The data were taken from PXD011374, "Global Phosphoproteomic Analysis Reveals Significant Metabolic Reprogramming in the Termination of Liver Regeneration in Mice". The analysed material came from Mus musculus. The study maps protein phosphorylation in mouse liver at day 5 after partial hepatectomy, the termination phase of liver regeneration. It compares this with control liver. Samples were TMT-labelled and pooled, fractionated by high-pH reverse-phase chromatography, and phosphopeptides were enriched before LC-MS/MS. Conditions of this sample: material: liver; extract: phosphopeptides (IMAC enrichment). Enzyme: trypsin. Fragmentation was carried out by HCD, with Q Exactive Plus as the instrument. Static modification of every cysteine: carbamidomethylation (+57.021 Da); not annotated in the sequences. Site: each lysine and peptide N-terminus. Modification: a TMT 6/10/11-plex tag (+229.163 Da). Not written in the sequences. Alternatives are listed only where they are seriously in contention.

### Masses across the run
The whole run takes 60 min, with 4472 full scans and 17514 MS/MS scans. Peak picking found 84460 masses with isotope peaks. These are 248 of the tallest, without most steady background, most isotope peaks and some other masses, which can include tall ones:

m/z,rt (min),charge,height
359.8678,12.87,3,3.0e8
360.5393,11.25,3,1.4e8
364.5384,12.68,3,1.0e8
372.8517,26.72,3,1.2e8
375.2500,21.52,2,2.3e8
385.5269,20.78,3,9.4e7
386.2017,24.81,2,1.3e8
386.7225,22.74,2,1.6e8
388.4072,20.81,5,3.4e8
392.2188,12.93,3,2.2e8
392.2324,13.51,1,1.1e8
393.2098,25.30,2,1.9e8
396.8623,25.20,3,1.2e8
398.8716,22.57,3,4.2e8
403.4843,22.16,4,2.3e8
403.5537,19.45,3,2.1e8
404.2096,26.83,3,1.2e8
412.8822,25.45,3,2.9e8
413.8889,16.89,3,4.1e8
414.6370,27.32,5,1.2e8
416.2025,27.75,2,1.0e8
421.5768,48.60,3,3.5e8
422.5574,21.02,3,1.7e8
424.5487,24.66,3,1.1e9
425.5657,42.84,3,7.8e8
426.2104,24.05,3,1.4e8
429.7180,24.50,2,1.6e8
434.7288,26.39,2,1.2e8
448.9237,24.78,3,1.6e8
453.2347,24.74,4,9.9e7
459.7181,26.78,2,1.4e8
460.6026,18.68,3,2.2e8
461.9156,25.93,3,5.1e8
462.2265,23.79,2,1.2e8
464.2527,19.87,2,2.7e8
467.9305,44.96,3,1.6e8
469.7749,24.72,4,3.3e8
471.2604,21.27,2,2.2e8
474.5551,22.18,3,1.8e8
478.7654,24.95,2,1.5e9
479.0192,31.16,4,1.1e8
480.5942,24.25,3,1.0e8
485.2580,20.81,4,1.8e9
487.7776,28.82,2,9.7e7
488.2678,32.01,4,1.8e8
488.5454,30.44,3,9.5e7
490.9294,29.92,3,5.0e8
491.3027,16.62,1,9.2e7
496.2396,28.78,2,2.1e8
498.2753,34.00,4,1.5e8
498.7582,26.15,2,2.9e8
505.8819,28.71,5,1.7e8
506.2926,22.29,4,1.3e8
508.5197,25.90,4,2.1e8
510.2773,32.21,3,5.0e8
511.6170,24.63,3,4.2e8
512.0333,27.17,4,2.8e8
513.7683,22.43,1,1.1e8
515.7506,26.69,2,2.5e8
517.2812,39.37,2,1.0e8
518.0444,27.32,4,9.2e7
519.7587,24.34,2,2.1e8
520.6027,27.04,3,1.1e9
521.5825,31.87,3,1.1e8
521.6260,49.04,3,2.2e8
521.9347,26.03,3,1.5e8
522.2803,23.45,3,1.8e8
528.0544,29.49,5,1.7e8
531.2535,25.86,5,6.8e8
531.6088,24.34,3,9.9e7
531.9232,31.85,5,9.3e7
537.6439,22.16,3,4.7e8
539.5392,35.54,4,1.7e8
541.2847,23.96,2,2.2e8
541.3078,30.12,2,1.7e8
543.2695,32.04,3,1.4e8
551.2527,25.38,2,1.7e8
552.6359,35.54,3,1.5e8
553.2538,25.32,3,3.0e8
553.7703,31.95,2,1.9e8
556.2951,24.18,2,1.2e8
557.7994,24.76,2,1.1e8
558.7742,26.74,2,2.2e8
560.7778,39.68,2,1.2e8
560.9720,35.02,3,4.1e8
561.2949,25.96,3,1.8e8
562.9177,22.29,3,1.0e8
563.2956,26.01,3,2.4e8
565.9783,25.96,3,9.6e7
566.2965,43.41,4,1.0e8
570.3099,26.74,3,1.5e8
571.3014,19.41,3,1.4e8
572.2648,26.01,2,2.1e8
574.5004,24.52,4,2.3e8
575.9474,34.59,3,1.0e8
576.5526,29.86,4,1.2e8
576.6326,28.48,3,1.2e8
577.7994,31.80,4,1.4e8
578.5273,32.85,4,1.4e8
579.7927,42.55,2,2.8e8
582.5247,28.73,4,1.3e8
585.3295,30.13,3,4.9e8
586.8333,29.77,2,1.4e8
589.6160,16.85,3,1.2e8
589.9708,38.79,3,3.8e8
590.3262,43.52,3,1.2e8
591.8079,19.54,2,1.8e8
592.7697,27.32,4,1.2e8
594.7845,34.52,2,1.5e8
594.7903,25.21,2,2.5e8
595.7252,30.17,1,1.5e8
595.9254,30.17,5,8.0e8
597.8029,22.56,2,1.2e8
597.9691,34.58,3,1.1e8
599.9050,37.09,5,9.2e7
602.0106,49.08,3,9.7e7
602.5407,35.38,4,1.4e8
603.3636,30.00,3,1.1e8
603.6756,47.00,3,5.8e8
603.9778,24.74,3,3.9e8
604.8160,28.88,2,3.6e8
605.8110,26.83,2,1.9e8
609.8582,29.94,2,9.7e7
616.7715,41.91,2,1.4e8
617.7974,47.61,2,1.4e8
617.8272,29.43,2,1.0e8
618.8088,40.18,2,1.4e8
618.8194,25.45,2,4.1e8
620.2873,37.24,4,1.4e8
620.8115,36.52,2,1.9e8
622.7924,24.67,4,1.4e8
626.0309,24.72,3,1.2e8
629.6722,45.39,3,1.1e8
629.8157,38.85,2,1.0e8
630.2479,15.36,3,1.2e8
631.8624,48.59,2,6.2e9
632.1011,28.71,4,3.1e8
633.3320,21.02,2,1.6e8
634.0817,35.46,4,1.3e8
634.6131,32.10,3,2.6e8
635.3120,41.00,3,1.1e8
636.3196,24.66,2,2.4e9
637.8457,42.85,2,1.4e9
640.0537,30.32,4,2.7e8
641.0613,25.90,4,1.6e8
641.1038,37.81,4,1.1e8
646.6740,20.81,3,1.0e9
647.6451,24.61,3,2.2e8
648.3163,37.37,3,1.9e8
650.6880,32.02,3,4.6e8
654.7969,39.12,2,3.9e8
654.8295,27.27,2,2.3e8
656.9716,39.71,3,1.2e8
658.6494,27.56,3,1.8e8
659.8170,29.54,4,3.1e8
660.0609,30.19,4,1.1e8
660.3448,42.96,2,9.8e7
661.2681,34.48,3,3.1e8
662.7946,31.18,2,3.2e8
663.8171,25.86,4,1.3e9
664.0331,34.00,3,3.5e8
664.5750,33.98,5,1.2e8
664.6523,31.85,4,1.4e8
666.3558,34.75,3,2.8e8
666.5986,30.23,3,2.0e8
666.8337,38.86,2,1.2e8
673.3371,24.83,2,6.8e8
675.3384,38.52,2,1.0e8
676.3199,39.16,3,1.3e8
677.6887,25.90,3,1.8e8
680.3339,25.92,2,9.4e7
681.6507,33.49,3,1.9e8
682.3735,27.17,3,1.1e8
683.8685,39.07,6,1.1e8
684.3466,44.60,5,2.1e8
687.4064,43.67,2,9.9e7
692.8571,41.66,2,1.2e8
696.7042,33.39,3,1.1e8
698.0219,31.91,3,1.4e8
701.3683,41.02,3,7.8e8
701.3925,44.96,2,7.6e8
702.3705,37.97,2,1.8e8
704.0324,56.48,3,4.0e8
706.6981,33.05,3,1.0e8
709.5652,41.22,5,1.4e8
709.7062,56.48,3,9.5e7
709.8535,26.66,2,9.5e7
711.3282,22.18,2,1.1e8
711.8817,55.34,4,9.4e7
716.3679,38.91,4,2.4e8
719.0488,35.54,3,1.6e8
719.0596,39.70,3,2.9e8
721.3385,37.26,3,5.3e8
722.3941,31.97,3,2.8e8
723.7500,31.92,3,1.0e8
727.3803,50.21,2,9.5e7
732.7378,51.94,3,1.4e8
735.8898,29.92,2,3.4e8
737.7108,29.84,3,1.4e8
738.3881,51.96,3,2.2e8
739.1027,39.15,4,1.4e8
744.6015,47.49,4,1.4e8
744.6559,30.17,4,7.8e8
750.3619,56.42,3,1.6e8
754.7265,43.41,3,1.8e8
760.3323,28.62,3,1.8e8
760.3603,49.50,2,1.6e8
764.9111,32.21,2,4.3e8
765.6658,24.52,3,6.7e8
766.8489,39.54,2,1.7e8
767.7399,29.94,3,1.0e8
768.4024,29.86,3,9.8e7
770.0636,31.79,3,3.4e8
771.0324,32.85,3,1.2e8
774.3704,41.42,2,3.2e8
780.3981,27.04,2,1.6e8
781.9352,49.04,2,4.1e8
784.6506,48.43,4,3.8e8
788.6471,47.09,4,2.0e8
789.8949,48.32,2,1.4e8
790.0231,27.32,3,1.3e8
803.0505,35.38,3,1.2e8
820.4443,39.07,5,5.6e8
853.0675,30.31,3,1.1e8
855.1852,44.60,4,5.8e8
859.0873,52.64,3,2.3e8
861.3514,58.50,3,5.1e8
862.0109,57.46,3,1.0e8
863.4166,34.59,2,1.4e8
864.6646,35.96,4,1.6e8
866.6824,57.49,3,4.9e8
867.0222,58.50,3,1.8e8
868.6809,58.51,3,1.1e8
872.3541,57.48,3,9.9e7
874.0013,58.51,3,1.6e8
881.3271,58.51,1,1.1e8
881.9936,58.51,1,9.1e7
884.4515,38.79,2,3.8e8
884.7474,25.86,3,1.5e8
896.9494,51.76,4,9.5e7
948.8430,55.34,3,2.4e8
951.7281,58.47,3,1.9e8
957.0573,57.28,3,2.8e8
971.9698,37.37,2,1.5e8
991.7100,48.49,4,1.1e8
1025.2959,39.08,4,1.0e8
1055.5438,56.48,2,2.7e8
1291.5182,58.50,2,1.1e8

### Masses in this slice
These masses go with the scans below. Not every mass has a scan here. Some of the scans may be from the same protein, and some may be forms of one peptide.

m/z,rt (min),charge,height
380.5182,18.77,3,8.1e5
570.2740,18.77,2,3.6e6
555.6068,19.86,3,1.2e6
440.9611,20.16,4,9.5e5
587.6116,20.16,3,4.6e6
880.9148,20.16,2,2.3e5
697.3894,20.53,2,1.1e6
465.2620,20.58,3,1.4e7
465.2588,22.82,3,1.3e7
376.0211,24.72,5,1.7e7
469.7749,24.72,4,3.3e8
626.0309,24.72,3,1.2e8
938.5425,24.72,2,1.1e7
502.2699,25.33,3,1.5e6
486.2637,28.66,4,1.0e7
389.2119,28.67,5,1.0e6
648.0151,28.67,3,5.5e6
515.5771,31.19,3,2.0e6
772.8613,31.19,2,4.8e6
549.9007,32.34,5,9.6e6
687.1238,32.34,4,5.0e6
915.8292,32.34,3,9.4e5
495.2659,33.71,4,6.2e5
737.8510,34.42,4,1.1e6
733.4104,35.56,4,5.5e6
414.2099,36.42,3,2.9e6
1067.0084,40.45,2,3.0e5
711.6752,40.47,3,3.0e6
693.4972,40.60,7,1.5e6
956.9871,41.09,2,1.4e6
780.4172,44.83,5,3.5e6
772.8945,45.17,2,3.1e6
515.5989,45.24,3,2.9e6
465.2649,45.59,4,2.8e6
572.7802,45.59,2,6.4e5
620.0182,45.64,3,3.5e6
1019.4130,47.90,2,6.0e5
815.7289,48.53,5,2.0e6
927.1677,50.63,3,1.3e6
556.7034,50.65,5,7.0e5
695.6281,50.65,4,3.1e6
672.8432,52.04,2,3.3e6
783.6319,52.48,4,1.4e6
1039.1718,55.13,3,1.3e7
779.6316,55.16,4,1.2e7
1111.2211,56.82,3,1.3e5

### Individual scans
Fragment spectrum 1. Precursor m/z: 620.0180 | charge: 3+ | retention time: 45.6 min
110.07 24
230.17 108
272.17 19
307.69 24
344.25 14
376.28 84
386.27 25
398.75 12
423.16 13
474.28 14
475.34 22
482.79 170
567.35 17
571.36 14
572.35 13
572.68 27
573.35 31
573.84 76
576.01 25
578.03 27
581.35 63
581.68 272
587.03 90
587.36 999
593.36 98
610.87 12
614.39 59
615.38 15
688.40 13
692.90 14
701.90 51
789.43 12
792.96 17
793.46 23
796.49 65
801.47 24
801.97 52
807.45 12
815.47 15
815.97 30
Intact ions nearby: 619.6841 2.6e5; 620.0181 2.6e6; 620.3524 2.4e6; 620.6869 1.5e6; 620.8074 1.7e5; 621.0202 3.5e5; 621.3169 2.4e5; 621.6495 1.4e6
Labelled peaks:
  376.28 y1
  482.79 y6++
  386.27 b1
  614.39 b3
  307.69 b3++
  474.28 y6-NH3++
  573.84 y8-H3PO4++
  796.49 b5-H3PO4
  398.75 b5-H3PO4++
  692.90 b10-H3PO4++
  587.36 prec-H3PO4+++
  230.17 tag ion
Candidate sequences:
1. RIDIS(ph)PSTFRK, 90%
Protein: Thyroid hormone receptor-associated protein 3 (Thrap3, Q569Z6)

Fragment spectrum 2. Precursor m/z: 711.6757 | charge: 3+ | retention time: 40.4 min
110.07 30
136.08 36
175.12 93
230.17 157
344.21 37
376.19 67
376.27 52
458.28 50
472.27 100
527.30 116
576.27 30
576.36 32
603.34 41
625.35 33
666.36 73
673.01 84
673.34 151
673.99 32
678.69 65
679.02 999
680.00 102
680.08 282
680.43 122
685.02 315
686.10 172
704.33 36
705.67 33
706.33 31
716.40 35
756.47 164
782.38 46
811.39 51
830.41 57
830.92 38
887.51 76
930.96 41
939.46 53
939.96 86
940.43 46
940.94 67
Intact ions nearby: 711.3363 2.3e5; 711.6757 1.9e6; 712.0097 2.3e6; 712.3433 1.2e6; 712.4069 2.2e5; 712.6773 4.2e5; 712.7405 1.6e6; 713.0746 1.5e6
Labelled peaks:
  175.12 y1
  376.19 y3
  576.27 y5
  704.33 y6
  344.21 b1
  472.27 b2
  716.40 b4
  603.34 b8++
  782.38 y14-H3PO4++
  666.36 b10-H3PO4++
  930.96 b15-H3PO4++
  679.02 prec-H3PO4+++
  705.67 prec-H2O+++
  136.08 Imm-Y
  230.17 tag ion
Candidate sequences:
1. NQPFLGYRGS(ph)QAESNR, 99%
Protein: Long-chain fatty acid transport protein 5 (Slc27a5, Q4LDG0)

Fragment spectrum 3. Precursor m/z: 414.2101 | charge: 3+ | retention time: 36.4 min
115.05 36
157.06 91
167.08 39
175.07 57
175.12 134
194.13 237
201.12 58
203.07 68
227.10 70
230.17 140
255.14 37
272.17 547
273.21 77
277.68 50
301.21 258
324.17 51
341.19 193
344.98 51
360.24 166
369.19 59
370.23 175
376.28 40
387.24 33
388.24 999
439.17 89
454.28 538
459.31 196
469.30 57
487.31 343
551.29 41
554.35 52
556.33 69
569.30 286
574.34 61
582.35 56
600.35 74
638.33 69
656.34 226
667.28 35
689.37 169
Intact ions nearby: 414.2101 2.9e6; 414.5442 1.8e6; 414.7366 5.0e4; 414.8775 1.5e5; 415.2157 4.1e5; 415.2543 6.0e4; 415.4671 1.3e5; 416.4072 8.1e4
Labelled peaks:
  175.12 y1
  272.17 y2
  439.17 y3
  667.28 y5
  301.21 b1
  388.24 b2
  487.31 b3
  574.34 b4
  689.37 b5
  255.14 y2-NH3
  341.19 y3-H3PO4
  454.28 y4-H3PO4
  569.30 y5-H3PO4
  656.34 y6-H3PO4
  370.23 b2-H2O
  469.30 b3-H2O
  556.33 b4-H2O
  273.21 a1
  360.24 a2
  459.31 a3
  175.07 int. SD-CO
  203.07 int. SD
  230.17 tag ion
Candidate sequences:
1. ASVSDLS(ph)PR, 99%
Protein: Thyroid hormone receptor-associated protein 3 (Thrap3, Q569Z6)

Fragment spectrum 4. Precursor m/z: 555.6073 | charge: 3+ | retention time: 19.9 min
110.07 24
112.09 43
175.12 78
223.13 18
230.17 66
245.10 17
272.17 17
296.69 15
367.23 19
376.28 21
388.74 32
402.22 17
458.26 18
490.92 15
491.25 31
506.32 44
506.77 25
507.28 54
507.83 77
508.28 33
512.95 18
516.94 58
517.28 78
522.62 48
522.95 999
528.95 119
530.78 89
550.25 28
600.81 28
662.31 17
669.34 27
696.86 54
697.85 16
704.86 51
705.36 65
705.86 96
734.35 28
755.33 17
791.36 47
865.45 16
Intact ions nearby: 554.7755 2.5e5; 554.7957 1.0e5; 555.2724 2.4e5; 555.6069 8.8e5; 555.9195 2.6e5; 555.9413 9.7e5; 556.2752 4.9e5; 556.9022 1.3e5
Labelled peaks:
  175.12 y1
  734.35 y7
  791.36 y8
  530.78 y10++
  367.23 b1
  600.81 y12-H3PO4++
  388.74 b5-H3PO4++
  696.86 b12-H3PO4++
  522.95 prec-H3PO4+++
  110.07 Imm-H
  112.09 Imm-R-NH3
  230.17 tag ion
Candidate sequences:
1. HGT(ph)LRGPSSSSNR, 99%
Protein: Ras association (RalGDS/AF-6) and pleckstrin homology domains 1 (Raph1, F2Z3U3)

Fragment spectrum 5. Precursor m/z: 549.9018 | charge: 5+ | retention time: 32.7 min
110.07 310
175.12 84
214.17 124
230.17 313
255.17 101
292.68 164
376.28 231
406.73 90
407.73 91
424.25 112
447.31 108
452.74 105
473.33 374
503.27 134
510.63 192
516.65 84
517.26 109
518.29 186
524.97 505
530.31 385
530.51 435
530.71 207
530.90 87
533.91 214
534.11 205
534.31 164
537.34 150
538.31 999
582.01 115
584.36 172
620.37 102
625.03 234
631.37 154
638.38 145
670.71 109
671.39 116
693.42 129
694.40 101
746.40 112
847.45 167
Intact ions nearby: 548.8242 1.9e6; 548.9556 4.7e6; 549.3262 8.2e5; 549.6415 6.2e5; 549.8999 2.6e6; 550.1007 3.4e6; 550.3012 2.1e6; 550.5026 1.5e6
Labelled peaks:
  376.28 y1
  693.42 y4
  538.31 y7++
  424.25 b2
  537.34 b3
  638.38 b4
  452.74 b6++
  517.26 b7++
  620.37 b4-H2O
  530.31 prec-H3PO4^5
  110.07 Imm-H
  230.17 tag ion
  530.51 prec-H3PO4^5 13C
  530.71 prec-H3PO4^5 13C2
  530.90 prec-H3PO4^5 13C3
Candidate sequences:
1. HGLTHEELKS(ph)PREPGYK, 99%
Protein: Thyroid hormone receptor-associated protein 3 (Thrap3, Q569Z6)

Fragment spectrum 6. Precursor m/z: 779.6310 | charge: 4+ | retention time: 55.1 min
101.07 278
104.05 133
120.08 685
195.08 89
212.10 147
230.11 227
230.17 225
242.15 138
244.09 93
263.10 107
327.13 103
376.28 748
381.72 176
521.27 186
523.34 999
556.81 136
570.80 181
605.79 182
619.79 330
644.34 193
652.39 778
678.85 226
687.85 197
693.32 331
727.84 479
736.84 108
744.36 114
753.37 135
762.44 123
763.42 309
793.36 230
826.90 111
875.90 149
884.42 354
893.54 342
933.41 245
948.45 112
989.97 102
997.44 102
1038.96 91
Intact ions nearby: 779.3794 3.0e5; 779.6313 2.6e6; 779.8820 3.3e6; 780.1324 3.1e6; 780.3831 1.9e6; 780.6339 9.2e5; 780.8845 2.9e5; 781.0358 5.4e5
Labelled peaks:
  376.28 y1
  523.34 y2
  652.39 y3
  893.54 y5
  619.79 b10++
  693.32 b11++
  736.84 b12++
  875.90 b14++
  933.41 b15++
  997.44 b16++
  762.44 y4-H2O
  763.42 y4-NH3
  381.72 y4-H2O++
  521.27 b9-H3PO4++
  570.80 b10-H3PO4++
  644.34 b11-H3PO4++
  687.85 b12-H3PO4++
  727.84 b12-H2O++
  753.37 b13-H3PO4++
  793.36 b13-H2O++
  826.90 b14-H3PO4++
  884.42 b15-H3PO4++
  948.45 b16-H3PO4++
  1038.96 b17-H2O++
  212.10 int. QT-H2O
  230.11 int. QT
  242.15 int. QI
  244.09 int. DQ
  263.10 int. FD
  101.07 Imm-Q
  104.05 Imm-M
  120.08 Imm-F
  230.17 tag ion
Candidate sequences:
1. RAGAEGS(ph)SNVFSMFDQTQIQEFK, 50%
2. RAGAEGSS(ph)NVFSMFDQTQIQEFK, 50%
Localization is not certain.
Protein: Myosin regulatory light chain 11 (Myl11, P97457)

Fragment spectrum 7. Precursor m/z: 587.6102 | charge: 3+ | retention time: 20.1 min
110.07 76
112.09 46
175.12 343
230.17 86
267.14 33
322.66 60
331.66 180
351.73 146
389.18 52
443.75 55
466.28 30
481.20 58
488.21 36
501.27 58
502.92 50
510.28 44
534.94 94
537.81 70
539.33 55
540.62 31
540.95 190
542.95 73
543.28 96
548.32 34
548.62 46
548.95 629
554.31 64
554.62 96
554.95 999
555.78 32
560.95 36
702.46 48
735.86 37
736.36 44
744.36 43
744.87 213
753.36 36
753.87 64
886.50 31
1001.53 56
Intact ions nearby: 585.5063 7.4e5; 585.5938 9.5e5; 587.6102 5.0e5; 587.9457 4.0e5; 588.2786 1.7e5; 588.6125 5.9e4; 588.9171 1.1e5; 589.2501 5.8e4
Labelled peaks:
  175.12 y1
  267.14 y4++
  331.66 y5++
  389.18 y6++
  702.46 b2
  351.73 b2++
  322.66 y5-H2O++
  481.20 y8-H3PO4++
  886.50 b4-H3PO4
  443.75 b4-H3PO4++
  1001.53 b5-H3PO4
  501.27 b5-H3PO4++
  744.87 b9-H3PO4++
  554.95 prec-H3PO4+++
  488.21 int. DERS
  112.09 Imm-R-NH3
  230.17 tag ion
Candidate sequences:
1. KDS(ph)DDERSDR, 99%
Protein: GTPase-activating protein and VPS9 domain-containing protein 1 (Gapvd1, Q6PAR5)

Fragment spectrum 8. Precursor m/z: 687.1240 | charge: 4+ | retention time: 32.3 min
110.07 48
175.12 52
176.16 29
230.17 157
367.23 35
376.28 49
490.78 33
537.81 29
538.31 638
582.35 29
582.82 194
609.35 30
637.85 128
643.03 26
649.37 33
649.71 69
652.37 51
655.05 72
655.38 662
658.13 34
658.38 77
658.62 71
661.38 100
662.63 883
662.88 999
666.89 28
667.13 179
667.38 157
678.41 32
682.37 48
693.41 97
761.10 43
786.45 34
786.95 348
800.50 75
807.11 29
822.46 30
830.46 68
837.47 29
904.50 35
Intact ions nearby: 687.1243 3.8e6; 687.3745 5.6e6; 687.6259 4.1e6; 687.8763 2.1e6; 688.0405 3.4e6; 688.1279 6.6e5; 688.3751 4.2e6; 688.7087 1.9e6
Same neutral mass as scan 5, at another charge and at about the same time. The peaks in common include scan 5's y1, y4 and y7++.
Labelled peaks:
  376.28 y1
  693.41 y4
  822.46 y5
  538.31 y7++
  367.23 b1
  786.95 b10-H3PO4++
  662.63 prec-H3PO4++++
  110.07 Imm-H
  230.17 tag ion
  662.88 prec-H3PO4++++ 13C
Candidate sequences:
1. HGLTHEELKS(ph)PREPGYK, 90%
Protein: Thyroid hormone receptor-associated protein 3 (Thrap3, Q569Z6)

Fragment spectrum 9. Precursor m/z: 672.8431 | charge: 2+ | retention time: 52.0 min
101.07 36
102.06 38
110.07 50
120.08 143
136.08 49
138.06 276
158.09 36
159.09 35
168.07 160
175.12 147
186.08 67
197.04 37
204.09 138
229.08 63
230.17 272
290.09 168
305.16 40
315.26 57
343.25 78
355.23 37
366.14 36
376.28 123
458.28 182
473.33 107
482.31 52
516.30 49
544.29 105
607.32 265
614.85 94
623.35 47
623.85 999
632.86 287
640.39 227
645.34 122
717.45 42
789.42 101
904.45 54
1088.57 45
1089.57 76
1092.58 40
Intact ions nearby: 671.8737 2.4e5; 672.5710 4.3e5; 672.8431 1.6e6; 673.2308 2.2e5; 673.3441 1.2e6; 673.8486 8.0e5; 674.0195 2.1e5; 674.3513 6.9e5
Labelled peaks:
  175.12 y1
  607.32 y5
  343.25 b1
  458.28 b2
  158.09 y1-NH3
  305.16 y2-NH3
  789.42 y7-H3PO4
  640.39 b4-H3PO4
  904.45 b6-H2O
  315.26 a1
  623.85 prec-H3PO4++
  120.08 Imm-F
  230.17 tag ion
Candidate sequences:
1. IDIS(ph)PSTFR, 99%
Protein: Thyroid hormone receptor-associated protein 3 (Thrap3, Q569Z6)

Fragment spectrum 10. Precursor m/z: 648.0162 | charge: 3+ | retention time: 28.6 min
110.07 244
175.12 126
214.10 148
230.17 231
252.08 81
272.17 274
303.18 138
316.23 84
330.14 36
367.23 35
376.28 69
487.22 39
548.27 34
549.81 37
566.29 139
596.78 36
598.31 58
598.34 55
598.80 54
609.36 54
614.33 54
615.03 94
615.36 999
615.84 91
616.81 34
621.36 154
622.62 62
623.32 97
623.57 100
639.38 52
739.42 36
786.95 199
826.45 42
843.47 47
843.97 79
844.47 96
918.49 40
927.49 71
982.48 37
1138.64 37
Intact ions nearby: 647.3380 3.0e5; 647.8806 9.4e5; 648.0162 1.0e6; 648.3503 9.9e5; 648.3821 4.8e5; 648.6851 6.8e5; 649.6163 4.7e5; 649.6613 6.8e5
Labelled peaks:
  175.12 y1
  272.17 y2
  367.23 b1
  739.42 y11-H3PO4++
  786.95 b10-H3PO4++
  615.36 prec-H3PO4+++
  110.07 Imm-H
  230.17 tag ion
Candidate sequences:
1. HGLTHEELKS(ph)PR, 85%
Protein: Thyroid hormone receptor-associated protein 3 (Thrap3, Q569Z6)

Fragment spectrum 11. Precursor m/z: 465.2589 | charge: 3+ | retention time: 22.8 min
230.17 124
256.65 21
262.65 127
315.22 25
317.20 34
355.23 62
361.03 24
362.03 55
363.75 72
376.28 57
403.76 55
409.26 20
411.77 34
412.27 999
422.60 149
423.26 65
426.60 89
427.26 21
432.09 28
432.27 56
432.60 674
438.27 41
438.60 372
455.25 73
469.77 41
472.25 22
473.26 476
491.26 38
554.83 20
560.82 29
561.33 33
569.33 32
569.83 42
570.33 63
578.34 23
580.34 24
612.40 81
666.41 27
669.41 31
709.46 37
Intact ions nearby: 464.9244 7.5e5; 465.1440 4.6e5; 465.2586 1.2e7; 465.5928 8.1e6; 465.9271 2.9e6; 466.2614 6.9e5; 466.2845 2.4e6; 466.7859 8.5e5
Labelled peaks:
  376.28 y1
  315.22 y3++
  363.75 y4++
  412.27 y5++
  317.20 b1
  612.40 y3-NH3
  709.46 y4-NH3
  355.23 y4-NH3++
  403.76 y5-NH3++
  473.26 b3-H3PO4
  432.60 prec-H3PO4+++
  230.17 tag ion
Candidate sequences:
1. SSS(ph)PPPRK, 70%
2. SS(ph)SPPPRK, 25%
Localization is not certain.
Protein: Thyroid hormone receptor-associated protein 3 (Thrap3, Q569Z6)

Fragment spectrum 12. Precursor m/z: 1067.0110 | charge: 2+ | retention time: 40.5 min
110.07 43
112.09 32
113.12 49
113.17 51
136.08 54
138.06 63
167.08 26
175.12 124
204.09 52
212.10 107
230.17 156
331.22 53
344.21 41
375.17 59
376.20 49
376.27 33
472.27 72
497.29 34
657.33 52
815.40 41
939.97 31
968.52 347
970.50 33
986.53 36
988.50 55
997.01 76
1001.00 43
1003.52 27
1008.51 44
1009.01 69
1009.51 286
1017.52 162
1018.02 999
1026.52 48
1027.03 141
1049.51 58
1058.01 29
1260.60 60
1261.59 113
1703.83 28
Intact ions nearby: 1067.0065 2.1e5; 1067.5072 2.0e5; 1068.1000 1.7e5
The same neutral mass as scan 2, in a different charge state and at about the same time. Recurring here: scan 2's b1, b2, y1 and y3.
Labelled peaks:
  175.12 y1
  376.20 y3
  344.21 b1
  472.27 b2
  1018.02 prec-H3PO4++
  1058.01 prec-H2O++
  112.09 Imm-R-NH3
  136.08 Imm-Y
  230.17 tag ion
Candidate sequences:
1. NQPFLGYRGS(ph)QAESNR, 75%
2. NQPFLGY(ph)RGSQAESNR, 5%
3. NQPFLGYRGSQAES(ph)NR, 5%
Localization is not certain.
Protein: Long-chain fatty acid transport protein 5 (Slc27a5, Q4LDG0)

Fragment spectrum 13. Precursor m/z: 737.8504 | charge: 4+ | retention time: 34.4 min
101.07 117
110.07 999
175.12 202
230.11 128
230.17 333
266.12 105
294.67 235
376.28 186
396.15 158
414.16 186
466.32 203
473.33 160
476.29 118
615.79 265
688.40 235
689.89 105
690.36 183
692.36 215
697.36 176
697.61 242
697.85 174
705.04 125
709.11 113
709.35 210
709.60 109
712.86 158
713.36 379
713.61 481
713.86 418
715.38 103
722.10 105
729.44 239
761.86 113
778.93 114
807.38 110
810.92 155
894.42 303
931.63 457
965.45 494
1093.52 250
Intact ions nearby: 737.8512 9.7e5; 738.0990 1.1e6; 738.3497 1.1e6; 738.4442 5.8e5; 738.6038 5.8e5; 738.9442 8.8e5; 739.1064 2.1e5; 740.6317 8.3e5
Labelled peaks:
  175.12 y1
  476.29 y4
  692.36 y6
  807.38 y7
  894.42 y8
  965.45 y9
  1093.52 y10
  615.79 y11++
  713.86 y13++
  294.67 b3++
  761.86 b10++
  712.86 b10-H3PO4++
  810.92 b12-H3PO4++
  713.36 prec-H3PO4++++
  266.12 int. HQ
  101.07 Imm-Q
  110.07 Imm-H
  230.17 tag ion
  713.61 prec-H3PO4++++ 13C
Candidate sequences:
1. RSDS(ph)M(ox)IHLQEPVHQASDSETLSR, 75%
2. RS(ph)DSM(ox)IHLQEPVHQASDSETLSR, 15%
Localization is not certain.
Protein: Zinc finger FYVE domain-containing protein 26 (Zfyve26, Q5DU37)

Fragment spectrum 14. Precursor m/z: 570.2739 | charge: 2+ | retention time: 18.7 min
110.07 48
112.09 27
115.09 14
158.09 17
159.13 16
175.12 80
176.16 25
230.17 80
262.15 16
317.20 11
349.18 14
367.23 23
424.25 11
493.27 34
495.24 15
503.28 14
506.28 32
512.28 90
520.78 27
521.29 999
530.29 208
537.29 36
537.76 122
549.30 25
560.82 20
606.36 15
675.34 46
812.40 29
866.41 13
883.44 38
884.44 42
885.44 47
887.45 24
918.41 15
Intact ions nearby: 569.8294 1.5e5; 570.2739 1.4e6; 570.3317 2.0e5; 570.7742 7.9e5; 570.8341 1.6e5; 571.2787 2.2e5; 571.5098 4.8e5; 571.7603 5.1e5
Labelled peaks:
  175.12 y1
  262.15 y2
  349.18 y3
  549.30 y5
  367.23 b1
  424.25 b2
  158.09 y1-NH3
  675.34 y7-H3PO4
  493.27 b3-H3PO4
  606.36 b4-H3PO4
  521.29 prec-H3PO4++
  110.07 Imm-H
  112.09 Imm-R-NH3
  230.17 tag ion
Candidate sequences:
1. HGS(ph)LSSSR, 98%
Protein: Ras association (RalGDS/AF-6) and pleckstrin homology domains 1 (Raph1, F2Z3U3)

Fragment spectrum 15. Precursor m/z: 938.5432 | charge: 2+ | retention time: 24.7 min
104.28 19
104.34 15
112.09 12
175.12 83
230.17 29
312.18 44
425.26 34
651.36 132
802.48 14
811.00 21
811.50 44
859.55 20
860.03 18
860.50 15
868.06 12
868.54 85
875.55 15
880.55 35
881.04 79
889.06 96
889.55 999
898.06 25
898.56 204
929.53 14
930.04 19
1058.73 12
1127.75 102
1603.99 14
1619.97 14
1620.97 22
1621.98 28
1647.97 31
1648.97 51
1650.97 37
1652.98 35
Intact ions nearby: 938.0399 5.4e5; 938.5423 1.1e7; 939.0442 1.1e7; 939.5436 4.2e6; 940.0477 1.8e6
Labelled peaks:
  175.12 y1
  312.18 y2
  425.26 y3
  651.36 y5
  1058.73 b3
  1127.75 b4-H3PO4
  1603.99 b8-H3PO4
  889.55 prec-H3PO4++
  929.53 prec-H2O++
  930.04 prec-NH3++
  112.09 Imm-R-NH3
  230.17 tag ion
Candidate sequences:
1. NKKS(ph)PEIHR, 99%
Protein: Thyroid hormone receptor-associated protein 3 (Thrap3, Q569Z6)

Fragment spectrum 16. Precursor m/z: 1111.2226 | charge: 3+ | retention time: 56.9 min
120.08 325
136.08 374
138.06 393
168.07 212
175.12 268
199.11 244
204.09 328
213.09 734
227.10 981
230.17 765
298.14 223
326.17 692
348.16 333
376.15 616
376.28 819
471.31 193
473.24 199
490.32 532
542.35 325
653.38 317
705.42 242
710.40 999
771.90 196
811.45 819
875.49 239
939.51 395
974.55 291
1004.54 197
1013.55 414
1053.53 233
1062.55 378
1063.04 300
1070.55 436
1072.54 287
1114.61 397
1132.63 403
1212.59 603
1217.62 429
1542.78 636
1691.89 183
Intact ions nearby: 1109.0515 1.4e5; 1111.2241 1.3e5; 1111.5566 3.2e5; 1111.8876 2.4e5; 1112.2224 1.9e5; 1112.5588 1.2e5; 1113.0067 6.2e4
Labelled peaks:
  376.28 y1
  490.32 y2
  653.38 y3
  710.40 y4
  811.45 y5
  939.51 y6
  1070.55 y7
  1217.62 y8
  1542.78 y11
  771.90 y11++
  471.31 b2
  542.35 b3
  705.42 b4
  1072.54 b7
  1053.53 y7-NH3
  875.49 b6-H3PO4
  974.55 b7-H3PO4
  1132.63 b9-H3PO4
  1212.59 b9-H2O
  1691.89 b14-H3PO4
  199.11 int. TP
  213.09 int. PD
  227.10 int. PE
  298.14 int. APE
  326.17 int. PEV
  376.15 int. PDY
  473.24 int. PEVF
  120.08 Imm-F
  136.08 Imm-Y
  230.17 tag ion
Candidate sequences:
1. QLAYS(ph)TVGTPDYIAPEVFMQTGYNK, 90%
2. QLAYST(ph)VGTPDYIAPEVFMQTGYNK, 5%
Localization is not certain.
Protein: Serine/threonine-protein kinase 38-like (Stk38l, Q7TSE6)

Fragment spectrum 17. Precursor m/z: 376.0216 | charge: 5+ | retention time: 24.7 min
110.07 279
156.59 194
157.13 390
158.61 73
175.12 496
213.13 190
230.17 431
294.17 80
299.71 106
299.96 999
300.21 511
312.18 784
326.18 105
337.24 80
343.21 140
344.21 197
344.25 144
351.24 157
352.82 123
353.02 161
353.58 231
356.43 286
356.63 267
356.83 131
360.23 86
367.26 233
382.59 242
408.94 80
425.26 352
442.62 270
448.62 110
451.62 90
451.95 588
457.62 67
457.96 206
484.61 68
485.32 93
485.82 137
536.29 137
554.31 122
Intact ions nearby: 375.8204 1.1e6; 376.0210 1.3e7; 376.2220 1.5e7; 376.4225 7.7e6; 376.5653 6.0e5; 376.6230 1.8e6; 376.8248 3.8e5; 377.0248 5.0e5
Same neutral mass as scan 15, in a different charge state and at about the same time. The peaks in common include scan 15's y1, y2 and y3.
Labelled peaks:
  175.12 y1
  312.18 y2
  156.59 y2++
  425.26 y3
  213.13 y3++
  554.31 y4
  326.18 y5++
  344.21 b1
  351.24 b2++
  353.58 b3+++
  484.61 b6+++
  294.17 y2-H2O
  536.29 y4-H2O
  356.43 prec-H3PO4^5
  110.07 Imm-H
  230.17 tag ion
  356.63 prec-H3PO4^5 13C
  356.83 prec-H3PO4^5 13C2
Candidate sequences:
1. NKKS(ph)PEIHR, 99%
Protein: Thyroid hormone receptor-associated protein 3 (Thrap3, Q569Z6)

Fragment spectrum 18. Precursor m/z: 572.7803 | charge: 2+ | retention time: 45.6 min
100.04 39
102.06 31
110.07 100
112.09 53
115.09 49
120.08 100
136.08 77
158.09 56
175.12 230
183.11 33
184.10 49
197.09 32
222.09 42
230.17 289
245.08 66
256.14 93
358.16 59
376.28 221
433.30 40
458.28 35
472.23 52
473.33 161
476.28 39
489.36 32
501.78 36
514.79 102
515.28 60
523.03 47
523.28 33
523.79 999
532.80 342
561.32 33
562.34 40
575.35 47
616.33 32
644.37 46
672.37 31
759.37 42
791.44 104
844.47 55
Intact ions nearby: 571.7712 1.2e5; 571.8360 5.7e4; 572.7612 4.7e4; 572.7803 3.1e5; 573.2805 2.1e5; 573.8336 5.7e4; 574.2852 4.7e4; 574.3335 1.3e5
Labelled peaks: none
Candidate sequences: no peptide assigned

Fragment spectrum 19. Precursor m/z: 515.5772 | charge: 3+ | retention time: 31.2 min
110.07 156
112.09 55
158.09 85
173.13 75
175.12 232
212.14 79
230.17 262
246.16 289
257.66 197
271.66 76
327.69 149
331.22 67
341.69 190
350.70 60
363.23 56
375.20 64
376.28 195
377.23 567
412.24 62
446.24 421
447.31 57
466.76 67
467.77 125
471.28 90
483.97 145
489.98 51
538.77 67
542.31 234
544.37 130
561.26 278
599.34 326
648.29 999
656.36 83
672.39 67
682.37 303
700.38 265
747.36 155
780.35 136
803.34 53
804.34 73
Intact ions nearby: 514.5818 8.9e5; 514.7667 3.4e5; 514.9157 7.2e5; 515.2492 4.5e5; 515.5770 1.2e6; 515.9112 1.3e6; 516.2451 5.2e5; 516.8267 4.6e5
Labelled peaks:
  175.12 y1
  246.16 y2
  375.20 y3
  446.24 y4
  561.26 y5
  648.29 y6
  747.36 y7
  331.22 b1
  158.09 y1-NH3
  471.28 b3-H3PO4
  542.31 b4-H3PO4
  599.34 b5-H3PO4
  700.38 b6-H3PO4
  780.35 b6-H2O
  112.09 Imm-R-NH3
  230.17 tag ion
Candidate sequences:
1. TAS(ph)AGTVSDAEAR, 98%
Protein: Ras association (RalGDS/AF-6) and pleckstrin homology domains 1 (Raph1, F2Z3U3)

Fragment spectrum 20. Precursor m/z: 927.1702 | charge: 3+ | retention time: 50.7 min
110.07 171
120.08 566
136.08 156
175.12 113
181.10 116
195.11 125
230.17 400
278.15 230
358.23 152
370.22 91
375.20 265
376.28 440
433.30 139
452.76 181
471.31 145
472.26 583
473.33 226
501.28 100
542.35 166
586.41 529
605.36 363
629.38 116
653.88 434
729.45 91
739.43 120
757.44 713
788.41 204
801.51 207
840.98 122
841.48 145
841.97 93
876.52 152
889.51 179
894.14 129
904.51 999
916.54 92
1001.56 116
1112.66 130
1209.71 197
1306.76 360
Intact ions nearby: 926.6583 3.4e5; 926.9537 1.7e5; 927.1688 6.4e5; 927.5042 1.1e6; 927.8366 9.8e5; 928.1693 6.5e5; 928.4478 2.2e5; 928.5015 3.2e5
Labelled peaks:
  376.28 y1
  586.41 y3
  801.51 y5
  916.54 y6
  1112.66 y8
  1209.71 y9
  605.36 y9++
  1306.76 y10
  653.88 y10++
  358.23 b1
  471.31 b2
  542.35 b3
  629.38 b4
  757.44 b5
  904.51 b6
  1001.56 b7
  840.98 y14-H3PO4++
  889.51 y15-H3PO4++
  739.43 b5-H2O
  729.45 a5
  876.52 a6
  195.11 int. PP
  120.08 Imm-F
  230.17 tag ion
  841.48 y14-H3PO4++ 13C
Candidate sequences:
1. QIASQFPPPPT(ph)PPPVDSQPLK, 99%
Protein: Ras association (RalGDS/AF-6) and pleckstrin homology domains 1 (Raph1, F2Z3U3)

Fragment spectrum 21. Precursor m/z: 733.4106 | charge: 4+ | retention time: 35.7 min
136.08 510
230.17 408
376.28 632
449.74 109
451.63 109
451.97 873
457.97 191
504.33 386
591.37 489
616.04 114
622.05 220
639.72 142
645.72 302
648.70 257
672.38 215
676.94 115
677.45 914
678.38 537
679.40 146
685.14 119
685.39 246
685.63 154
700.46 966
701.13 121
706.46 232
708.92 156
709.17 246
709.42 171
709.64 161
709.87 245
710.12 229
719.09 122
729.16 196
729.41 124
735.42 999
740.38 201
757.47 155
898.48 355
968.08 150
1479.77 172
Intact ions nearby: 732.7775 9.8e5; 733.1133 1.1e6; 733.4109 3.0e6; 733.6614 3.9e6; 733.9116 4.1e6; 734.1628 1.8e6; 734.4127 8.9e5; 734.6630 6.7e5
Labelled peaks:
  376.28 y1
  504.33 y2
  591.37 y3
  735.42 y5
  898.48 y6
  449.74 y6++
  1479.77 y13
  740.38 y13++
  678.38 b14+++
  677.45 b7-H3PO4++
  968.08 b14-H3PO4++
  708.92 prec-H3PO4++++
  729.16 prec-NH3++++
  136.08 Imm-Y
  230.17 tag ion
  709.17 prec-H3PO4++++ 13C
  709.42 prec-H3PO4++++ 13C2
  729.41 prec-NH3++++ 13C
Candidate sequences:
1. KSPVGKS(ph)PPATGSAYGSSQK, 70%
2. KS(ph)PVGKSPPATGSAYGSSQK, 15%
Localization is not certain.
Protein: Thyroid hormone receptor-associated protein 3 (Thrap3, Q569Z6)

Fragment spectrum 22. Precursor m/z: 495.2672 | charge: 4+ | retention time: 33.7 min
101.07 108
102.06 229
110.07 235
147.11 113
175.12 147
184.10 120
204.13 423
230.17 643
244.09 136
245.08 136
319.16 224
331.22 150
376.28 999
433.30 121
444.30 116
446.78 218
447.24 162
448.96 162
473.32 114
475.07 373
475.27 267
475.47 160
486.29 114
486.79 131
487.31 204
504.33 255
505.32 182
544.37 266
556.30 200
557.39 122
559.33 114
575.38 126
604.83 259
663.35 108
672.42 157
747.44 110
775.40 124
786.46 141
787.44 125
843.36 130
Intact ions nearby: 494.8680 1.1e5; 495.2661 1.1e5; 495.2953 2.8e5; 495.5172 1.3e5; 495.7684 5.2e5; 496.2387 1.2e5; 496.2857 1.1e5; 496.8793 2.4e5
Labelled peaks:
  376.28 y1
  504.33 y2
  575.38 y3
  672.42 y4
  559.33 b3
  775.40 b5
  487.31 y2-NH3
  556.30 b8-H3PO4++
  604.83 b9-H3PO4++
  331.22 a1
  444.30 a2
  101.07 Imm-Q
  102.06 Imm-E
  230.17 tag ion
Candidate sequences:
1. ELSSEPRT(ph)PPAQK, 90%
2. ELSS(ph)EPRTPPAQK, 5%
Localization is not certain.
Protein: Microtubule-associated protein 1A (Map1a, Q9QYR6)

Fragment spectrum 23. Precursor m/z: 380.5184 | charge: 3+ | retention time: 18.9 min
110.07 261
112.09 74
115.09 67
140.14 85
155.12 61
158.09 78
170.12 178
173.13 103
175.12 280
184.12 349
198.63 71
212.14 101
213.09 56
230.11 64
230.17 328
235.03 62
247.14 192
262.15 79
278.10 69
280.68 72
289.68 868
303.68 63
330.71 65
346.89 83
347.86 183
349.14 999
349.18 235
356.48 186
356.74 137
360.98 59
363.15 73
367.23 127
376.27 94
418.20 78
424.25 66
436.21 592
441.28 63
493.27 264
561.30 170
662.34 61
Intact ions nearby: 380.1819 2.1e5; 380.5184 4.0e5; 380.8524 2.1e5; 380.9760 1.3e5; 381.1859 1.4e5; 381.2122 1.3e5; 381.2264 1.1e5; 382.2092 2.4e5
Same neutral mass as scan 14, at another charge and at about the same time. Shared peaks include scan 14's b1, b2, y1, y2 and y3.
Labelled peaks:
  175.12 y1
  262.15 y2
  349.18 y3
  436.21 y4
  367.23 b1
  184.12 b1++
  424.25 b2
  158.09 y1-NH3
  418.20 y4-H2O
  493.27 b3-H3PO4
  247.14 b3-H3PO4++
  303.68 b4-H3PO4++
  347.86 prec-H3PO4+++
  110.07 Imm-H
  112.09 Imm-R-NH3
  230.17 tag ion
Candidate sequences:
1. HGS(ph)LSSSR, 99%
Protein: Ras association (RalGDS/AF-6) and pleckstrin homology domains 1 (Raph1, F2Z3U3)

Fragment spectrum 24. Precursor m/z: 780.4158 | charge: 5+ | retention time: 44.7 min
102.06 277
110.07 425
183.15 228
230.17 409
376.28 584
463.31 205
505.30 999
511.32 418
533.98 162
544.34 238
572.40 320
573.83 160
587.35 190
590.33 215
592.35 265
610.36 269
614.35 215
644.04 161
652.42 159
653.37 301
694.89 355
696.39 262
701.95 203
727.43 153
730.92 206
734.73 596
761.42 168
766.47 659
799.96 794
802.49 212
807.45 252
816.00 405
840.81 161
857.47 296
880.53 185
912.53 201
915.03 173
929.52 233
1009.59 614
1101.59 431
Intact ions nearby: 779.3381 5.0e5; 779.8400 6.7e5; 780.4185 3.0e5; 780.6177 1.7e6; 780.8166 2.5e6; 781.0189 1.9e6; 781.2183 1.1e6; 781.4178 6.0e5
Labelled peaks:
  376.28 y1
  572.40 y3
  912.53 y6
  1009.59 y7
  505.30 y7++
  573.83 y8++
  694.89 y10++
  799.96 y12++
  857.47 y13++
  652.42 b5++
  701.95 b6++
  766.47 b7++
  511.32 b7+++
  816.00 b8++
  544.34 b8+++
  880.53 b9++
  587.35 b9+++
  915.03 b10-H3PO4++
  1101.59 b13-H3PO4++
  590.33 int. PILEH
  102.06 Imm-E
  110.07 Imm-H
  230.17 tag ion
Candidate sequences:
1. KKTEEVEVES(ph)EEDPILEHPPENPVK, 99%
Protein: Protein IMPACT (Impact, O55091)

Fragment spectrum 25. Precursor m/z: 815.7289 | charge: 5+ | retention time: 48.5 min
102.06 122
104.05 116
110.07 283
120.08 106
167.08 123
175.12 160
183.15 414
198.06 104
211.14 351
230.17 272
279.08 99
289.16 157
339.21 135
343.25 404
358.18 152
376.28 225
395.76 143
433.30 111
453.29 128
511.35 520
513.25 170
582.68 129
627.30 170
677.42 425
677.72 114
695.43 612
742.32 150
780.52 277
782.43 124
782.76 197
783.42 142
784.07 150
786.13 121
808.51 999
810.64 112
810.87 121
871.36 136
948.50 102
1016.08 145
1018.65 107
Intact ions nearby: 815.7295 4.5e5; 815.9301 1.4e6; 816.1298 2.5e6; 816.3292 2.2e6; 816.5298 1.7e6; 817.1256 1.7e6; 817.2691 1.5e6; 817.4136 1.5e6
Labelled peaks:
  175.12 y1
  289.16 y2
  513.25 y4
  627.30 y5
  742.32 y6
  871.36 y7
  343.25 b1
  511.35 b3
  695.43 b5
  808.51 b6
  1018.65 b8
  677.42 b5-H2O
  780.52 a6
  183.15 int. LP-CO
  211.14 int. LP
  279.08 int. M(ox)M
  358.18 int. PLM(ox)
  102.06 Imm-E
  104.05 Imm-M
  110.07 Imm-H
  230.17 tag ion
Candidate sequences:
1. LPAPSLPLM(ox)MEGNGN(deam)GHEHCS(ph)DCENEEDNSHNR with an M+1 precursor, 35%
2. LPAPSLPLM(ox)MEGN(deam)GNGHEHCS(ph)DCENEEDNSHNR with an M+1 precursor, 35%
3. LPAPSLPLMM(ox)EGNGNGHEHCS(ph)DCENEEDNSHNR with an M+2 precursor, 10%
4. LPAPSLPLM(ox)MEGNGNGHEHCS(ph)DCENEEDNSHNR with an M+2 precursor, 5%
Protein: Glycylpeptide N-tetradecanoyltransferase 1 (Nmt1, O70310)

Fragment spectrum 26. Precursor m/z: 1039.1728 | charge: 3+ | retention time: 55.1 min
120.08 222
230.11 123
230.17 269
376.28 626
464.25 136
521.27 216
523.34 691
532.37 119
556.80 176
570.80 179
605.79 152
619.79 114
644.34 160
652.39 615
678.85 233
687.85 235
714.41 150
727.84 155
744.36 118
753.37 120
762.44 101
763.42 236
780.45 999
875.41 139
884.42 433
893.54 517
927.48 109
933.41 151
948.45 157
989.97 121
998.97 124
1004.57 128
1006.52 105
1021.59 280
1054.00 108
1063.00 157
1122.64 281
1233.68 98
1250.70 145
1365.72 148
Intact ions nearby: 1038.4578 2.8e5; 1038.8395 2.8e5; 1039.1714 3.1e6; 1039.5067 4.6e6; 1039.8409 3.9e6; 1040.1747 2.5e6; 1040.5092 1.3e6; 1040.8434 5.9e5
Labelled peaks:
  376.28 y1
  523.34 y2
  652.39 y3
  780.45 y4
  1021.59 y6
  1122.64 y7
  1250.70 y8
  1365.72 y9
  714.41 b5
  619.79 b10++
  933.41 b15++
  762.44 y4-H2O
  763.42 y4-NH3
  1004.57 y6-NH3
  1233.68 y8-NH3
  927.48 b8-H3PO4
  464.25 b8-H3PO4++
  521.27 b9-H3PO4++
  570.80 b10-H3PO4++
  644.34 b11-H3PO4++
  687.85 b12-H3PO4++
  727.84 b12-H2O++
  753.37 b13-H3PO4++
  884.42 b15-H3PO4++
  948.45 b16-H3PO4++
  998.97 b17-H3PO4++
  1063.00 b18-H3PO4++
  1006.52 prec-H3PO4+++
  230.11 int. QT
  120.08 Imm-F
  230.17 tag ion
Candidate sequences:
1. RAGAEGSS(ph)NVFSMFDQTQIQEFK, 75%
2. RAGAEGS(ph)SNVFSMFDQTQIQEFK, 25%
Localization is not certain.
Protein: Myosin regulatory light chain 11 (Myl11, P97457)

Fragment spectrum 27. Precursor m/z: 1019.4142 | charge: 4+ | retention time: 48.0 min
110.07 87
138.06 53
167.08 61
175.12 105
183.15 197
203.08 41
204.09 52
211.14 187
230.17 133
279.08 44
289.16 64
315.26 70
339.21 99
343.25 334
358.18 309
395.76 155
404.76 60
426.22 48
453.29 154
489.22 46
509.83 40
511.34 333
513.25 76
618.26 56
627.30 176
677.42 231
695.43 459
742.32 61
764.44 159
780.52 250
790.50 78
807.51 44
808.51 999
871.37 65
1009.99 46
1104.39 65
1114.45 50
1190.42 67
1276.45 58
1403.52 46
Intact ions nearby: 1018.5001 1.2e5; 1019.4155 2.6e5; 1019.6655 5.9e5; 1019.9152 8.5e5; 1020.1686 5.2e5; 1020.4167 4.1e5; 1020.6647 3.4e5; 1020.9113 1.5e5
Labelled peaks:
  175.12 y1
  289.16 y2
  426.22 y3
  513.25 y4
  627.30 y5
  742.32 y6
  871.37 y7
  1114.45 y9
  1403.52 y11
  343.25 b1
  511.34 b3
  695.43 b5
  808.51 b6
  1104.39 y18-H3PO4++
  1190.42 y20-H3PO4++
  677.42 b5-H2O
  790.50 b6-H2O
  315.26 a1
  780.52 a6
  183.15 int. LP-CO
  211.14 int. LP
  279.08 int. M(ox)M
  358.18 int. PLM(ox)
  489.22 int. PLM(ox)M
  618.26 int. PLM(ox)ME
  110.07 Imm-H
  230.17 tag ion
Candidate sequences:
1. LPAPSLPLM(ox)MEGNGN(deam)GHEHCS(ph)DCENEEDNSHNR with an M+1 precursor, 75%
2. LPAPSLPLM(ox)MEGN(deam)GNGHEHCS(ph)DCENEEDNSHNR with an M+1 precursor, 10%
Protein: Glycylpeptide N-tetradecanoyltransferase 1 (Nmt1, O70310)

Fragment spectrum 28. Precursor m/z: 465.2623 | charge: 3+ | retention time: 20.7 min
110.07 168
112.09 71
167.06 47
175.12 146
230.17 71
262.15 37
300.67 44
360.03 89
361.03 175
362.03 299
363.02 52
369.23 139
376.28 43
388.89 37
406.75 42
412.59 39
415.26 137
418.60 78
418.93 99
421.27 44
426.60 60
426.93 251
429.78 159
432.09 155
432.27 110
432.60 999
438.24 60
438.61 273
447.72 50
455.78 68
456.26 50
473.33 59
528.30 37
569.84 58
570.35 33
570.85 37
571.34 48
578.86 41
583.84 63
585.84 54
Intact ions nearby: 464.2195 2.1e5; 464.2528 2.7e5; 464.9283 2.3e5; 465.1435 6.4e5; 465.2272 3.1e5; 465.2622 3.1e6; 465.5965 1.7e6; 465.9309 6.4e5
Labelled peaks:
  175.12 y1
  369.23 y3
  429.78 b3++
  438.24 y4-H3PO4
  455.78 y6-H3PO4++
  421.27 b3-NH3++
  432.60 prec-H3PO4+++
  112.09 Imm-R-NH3
  230.17 tag ion
Candidate sequences:
1. RKDS(ph)PPR, 98%
Protein: E3 ubiquitin-protein ligase RBBP6 (Rbbp6, P97868)

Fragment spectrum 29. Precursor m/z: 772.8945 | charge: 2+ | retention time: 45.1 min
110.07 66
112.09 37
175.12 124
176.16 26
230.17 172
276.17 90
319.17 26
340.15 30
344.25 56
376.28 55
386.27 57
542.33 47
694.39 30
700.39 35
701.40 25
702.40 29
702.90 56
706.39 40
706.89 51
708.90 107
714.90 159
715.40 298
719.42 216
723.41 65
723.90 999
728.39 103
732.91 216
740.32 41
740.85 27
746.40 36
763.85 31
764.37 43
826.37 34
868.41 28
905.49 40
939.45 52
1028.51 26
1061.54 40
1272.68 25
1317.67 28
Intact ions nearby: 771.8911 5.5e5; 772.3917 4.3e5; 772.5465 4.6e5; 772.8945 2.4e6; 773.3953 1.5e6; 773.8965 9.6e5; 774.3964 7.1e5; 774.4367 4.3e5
Labelled peaks:
  175.12 y1
  719.42 y6
  905.49 y8
  386.27 b1
  826.37 b5
  1061.54 y10-H3PO4
  542.33 b3-H3PO4
  728.39 b5-H3PO4
  723.90 prec-H3PO4++
  764.37 prec-NH3++
  112.09 Imm-R-NH3
  230.17 tag ion
Candidate sequences:
1. RSS(ph)ADFGLLNR, 65%
2. RS(ph)SADFGLLNR, 25%
Localization is not certain.
Protein: Exocyst complex component 3-like 2 (Exoc3l2, D3YUP5)

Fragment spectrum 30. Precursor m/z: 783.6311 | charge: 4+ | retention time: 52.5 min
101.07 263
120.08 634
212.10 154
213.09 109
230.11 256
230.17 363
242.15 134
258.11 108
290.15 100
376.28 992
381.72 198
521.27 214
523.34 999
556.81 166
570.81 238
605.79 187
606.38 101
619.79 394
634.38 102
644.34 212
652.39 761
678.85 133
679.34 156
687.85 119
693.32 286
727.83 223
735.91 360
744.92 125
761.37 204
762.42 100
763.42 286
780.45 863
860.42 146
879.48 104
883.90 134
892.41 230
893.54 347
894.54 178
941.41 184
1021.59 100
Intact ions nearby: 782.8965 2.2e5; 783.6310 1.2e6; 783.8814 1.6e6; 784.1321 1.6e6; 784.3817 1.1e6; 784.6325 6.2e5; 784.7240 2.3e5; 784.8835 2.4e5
Labelled peaks:
  376.28 y1
  523.34 y2
  652.39 y3
  780.45 y4
  1021.59 y6
  619.79 b10++
  693.32 b11++
  941.41 b15++
  634.38 y3-H2O
  763.42 y4-NH3
  381.72 y4-H2O++
  521.27 b9-H3PO4++
  570.81 b10-H3PO4++
  644.34 b11-H3PO4++
  687.85 b12-H3PO4++
  727.83 b12-H2O++
  761.37 b13-H3PO4++
  892.41 b15-H3PO4++
  212.10 int. QT-H2O
  230.11 int. QT
  242.15 int. QI
  258.11 int. QE
  101.07 Imm-Q
  120.08 Imm-F
  230.17 tag ion
Candidate sequences:
1. RAGAEGSS(ph)NVFSM(ox)FDQTQIQEFK, 50%
2. RAGAEGS(ph)SNVFSM(ox)FDQTQIQEFK, 45%
Localization is not certain.
Protein: Myosin regulatory light chain 11 (Myl11, P97457)

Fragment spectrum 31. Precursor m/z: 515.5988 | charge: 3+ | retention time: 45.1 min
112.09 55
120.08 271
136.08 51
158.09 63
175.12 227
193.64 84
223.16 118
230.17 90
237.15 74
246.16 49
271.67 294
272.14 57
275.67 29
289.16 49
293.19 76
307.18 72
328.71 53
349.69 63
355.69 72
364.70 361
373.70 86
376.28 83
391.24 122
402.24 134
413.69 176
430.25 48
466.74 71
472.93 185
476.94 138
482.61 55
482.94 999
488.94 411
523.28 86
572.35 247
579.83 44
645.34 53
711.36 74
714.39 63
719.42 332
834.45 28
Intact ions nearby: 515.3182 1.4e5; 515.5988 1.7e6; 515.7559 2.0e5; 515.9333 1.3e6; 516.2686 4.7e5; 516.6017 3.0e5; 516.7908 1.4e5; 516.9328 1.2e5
Labelled peaks:
  175.12 y1
  289.16 y2
  402.24 y3
  572.35 y5
  719.42 y6
  834.45 y7
  193.64 b1++
  237.15 b2++
  413.69 b5++
  158.09 y1-NH3
  272.14 y2-NH3
  271.67 b3-H3PO4++
  307.18 b4-H3PO4++
  364.70 b5-H3PO4++
  466.74 b7-H3PO4++
  523.28 b8-H3PO4++
  579.83 b9-H3PO4++
  482.94 prec-H3PO4+++
  112.09 Imm-R-NH3
  120.08 Imm-F
  230.17 tag ion
Candidate sequences:
1. RSS(ph)ADFGLLNR, 85%
2. RS(ph)SADFGLLNR, 15%
Localization is not certain.
Protein: Exocyst complex component 3-like 2 (Exoc3l2, D3YUP5)

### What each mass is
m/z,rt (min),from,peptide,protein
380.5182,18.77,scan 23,HGS(ph)LSSSR,Raph1
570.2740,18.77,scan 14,HGS(ph)LSSSR,Raph1
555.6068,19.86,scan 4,HGT(ph)LRGPSSSSNR,Raph1
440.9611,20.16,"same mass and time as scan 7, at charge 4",KDS(ph)DDERSDR,Gapvd1
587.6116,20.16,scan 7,KDS(ph)DDERSDR,Gapvd1
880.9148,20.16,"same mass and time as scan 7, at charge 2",KDS(ph)DDERSDR,Gapvd1
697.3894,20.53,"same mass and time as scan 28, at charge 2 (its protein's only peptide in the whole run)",RKDS(ph)PPR,Rbbp6 (rests on one peptide)
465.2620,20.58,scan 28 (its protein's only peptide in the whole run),RKDS(ph)PPR,Rbbp6 (rests on one peptide)
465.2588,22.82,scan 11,SSS(ph)PPPRK (site uncertain),Thrap3
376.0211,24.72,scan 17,NKKS(ph)PEIHR,Thrap3
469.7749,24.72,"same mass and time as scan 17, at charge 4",NKKS(ph)PEIHR,Thrap3
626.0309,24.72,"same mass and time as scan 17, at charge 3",NKKS(ph)PEIHR,Thrap3
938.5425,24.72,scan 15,NKKS(ph)PEIHR,Thrap3
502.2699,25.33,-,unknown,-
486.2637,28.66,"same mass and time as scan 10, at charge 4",HGLTHEELKS(ph)PR,Thrap3
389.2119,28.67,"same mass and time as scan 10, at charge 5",HGLTHEELKS(ph)PR,Thrap3
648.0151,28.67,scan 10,HGLTHEELKS(ph)PR,Thrap3
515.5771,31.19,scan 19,TAS(ph)AGTVSDAEAR,Raph1
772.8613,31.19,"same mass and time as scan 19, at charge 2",TAS(ph)AGTVSDAEAR,Raph1
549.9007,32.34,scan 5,HGLTHEELKS(ph)PREPGYK,Thrap3
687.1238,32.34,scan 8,HGLTHEELKS(ph)PREPGYK,Thrap3
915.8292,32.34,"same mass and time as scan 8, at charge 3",HGLTHEELKS(ph)PREPGYK,Thrap3
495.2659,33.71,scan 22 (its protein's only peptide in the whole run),ELSSEPRT(ph)PPAQK (site uncertain),Map1a (rests on one peptide)
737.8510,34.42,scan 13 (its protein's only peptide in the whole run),RSDS(ph)M(ox)IHLQEPVHQASDSETLSR (site uncertain),Zfyve26 (rests on one peptide)
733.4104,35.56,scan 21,KSPVGKS(ph)PPATGSAYGSSQK (site uncertain),Thrap3
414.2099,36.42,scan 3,ASVSDLS(ph)PR,Thrap3
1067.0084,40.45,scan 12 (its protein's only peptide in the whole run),NQPFLGYRGS(ph)QAESNR (site uncertain),Slc27a5 (rests on one peptide)
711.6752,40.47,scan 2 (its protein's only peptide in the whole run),NQPFLGYRGS(ph)QAESNR,Slc27a5 (rests on one peptide)
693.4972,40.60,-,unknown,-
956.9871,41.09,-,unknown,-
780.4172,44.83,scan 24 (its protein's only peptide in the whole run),KKTEEVEVES(ph)EEDPILEHPPENPVK,Impact (rests on one peptide)
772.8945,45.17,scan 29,RSS(ph)ADFGLLNR (site uncertain),Exoc3l2
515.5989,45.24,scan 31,RSS(ph)ADFGLLNR (site uncertain),Exoc3l2
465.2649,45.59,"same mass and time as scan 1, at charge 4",RIDIS(ph)PSTFRK,Thrap3
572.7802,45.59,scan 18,unknown,-
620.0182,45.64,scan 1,RIDIS(ph)PSTFRK,Thrap3
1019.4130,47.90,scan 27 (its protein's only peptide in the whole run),LPAPSLPLM(ox)MEGNGN(deam)GHEHCS(ph)DCENEEDNSHNR with an M+1 precursor (uncertain),Nmt1 (rests on one peptide)
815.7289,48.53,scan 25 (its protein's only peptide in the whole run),LPAPSLPLM(ox)MEGNGN(deam)GHEHCS(ph)DCENEEDNSHNR with an M+1 precursor (modification uncertain),Nmt1 (rests on one peptide)
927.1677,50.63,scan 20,QIASQFPPPPT(ph)PPPVDSQPLK,Raph1
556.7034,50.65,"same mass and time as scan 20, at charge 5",QIASQFPPPPT(ph)PPPVDSQPLK,Raph1
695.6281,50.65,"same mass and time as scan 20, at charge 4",QIASQFPPPPT(ph)PPPVDSQPLK,Raph1
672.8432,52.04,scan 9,IDIS(ph)PSTFR,Thrap3
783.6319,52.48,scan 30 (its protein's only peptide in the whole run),RAGAEGSS(ph)NVFSM(ox)FDQTQIQEFK (site uncertain),Myl11 (rests on one peptide)
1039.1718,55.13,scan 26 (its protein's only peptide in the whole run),RAGAEGSS(ph)NVFSMFDQTQIQEFK (site uncertain),Myl11 (rests on one peptide)
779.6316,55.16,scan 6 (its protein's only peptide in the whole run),RAGAEGS(ph)SNVFSMFDQTQIQEFK (site uncertain),Myl11 (rests on one peptide)
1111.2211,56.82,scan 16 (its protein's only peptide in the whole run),QLAYS(ph)TVGTPDYIAPEVFMQTGYNK (site uncertain),Stk38l (rests on one peptide)

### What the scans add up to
- Scans 1, 3, 5, 8, 9, 10, 11, 15, 17 and 21: 8 peptides of Thyroid hormone receptor-associated protein 3 (Thrap3, Q569Z6). These scans cover residues 237-245, 314-333, 530-537 and 666-702 of its 951 residues.
- Scans 4, 14, 19, 20 and 23: 4 peptides of Ras association (RalGDS/AF-6) and pleckstrin homology domains 1 (Raph1, F2Z3U3). These scans cover residues 130-142, 190-202, 869-889 and 1196-1203 of its 1266 residues.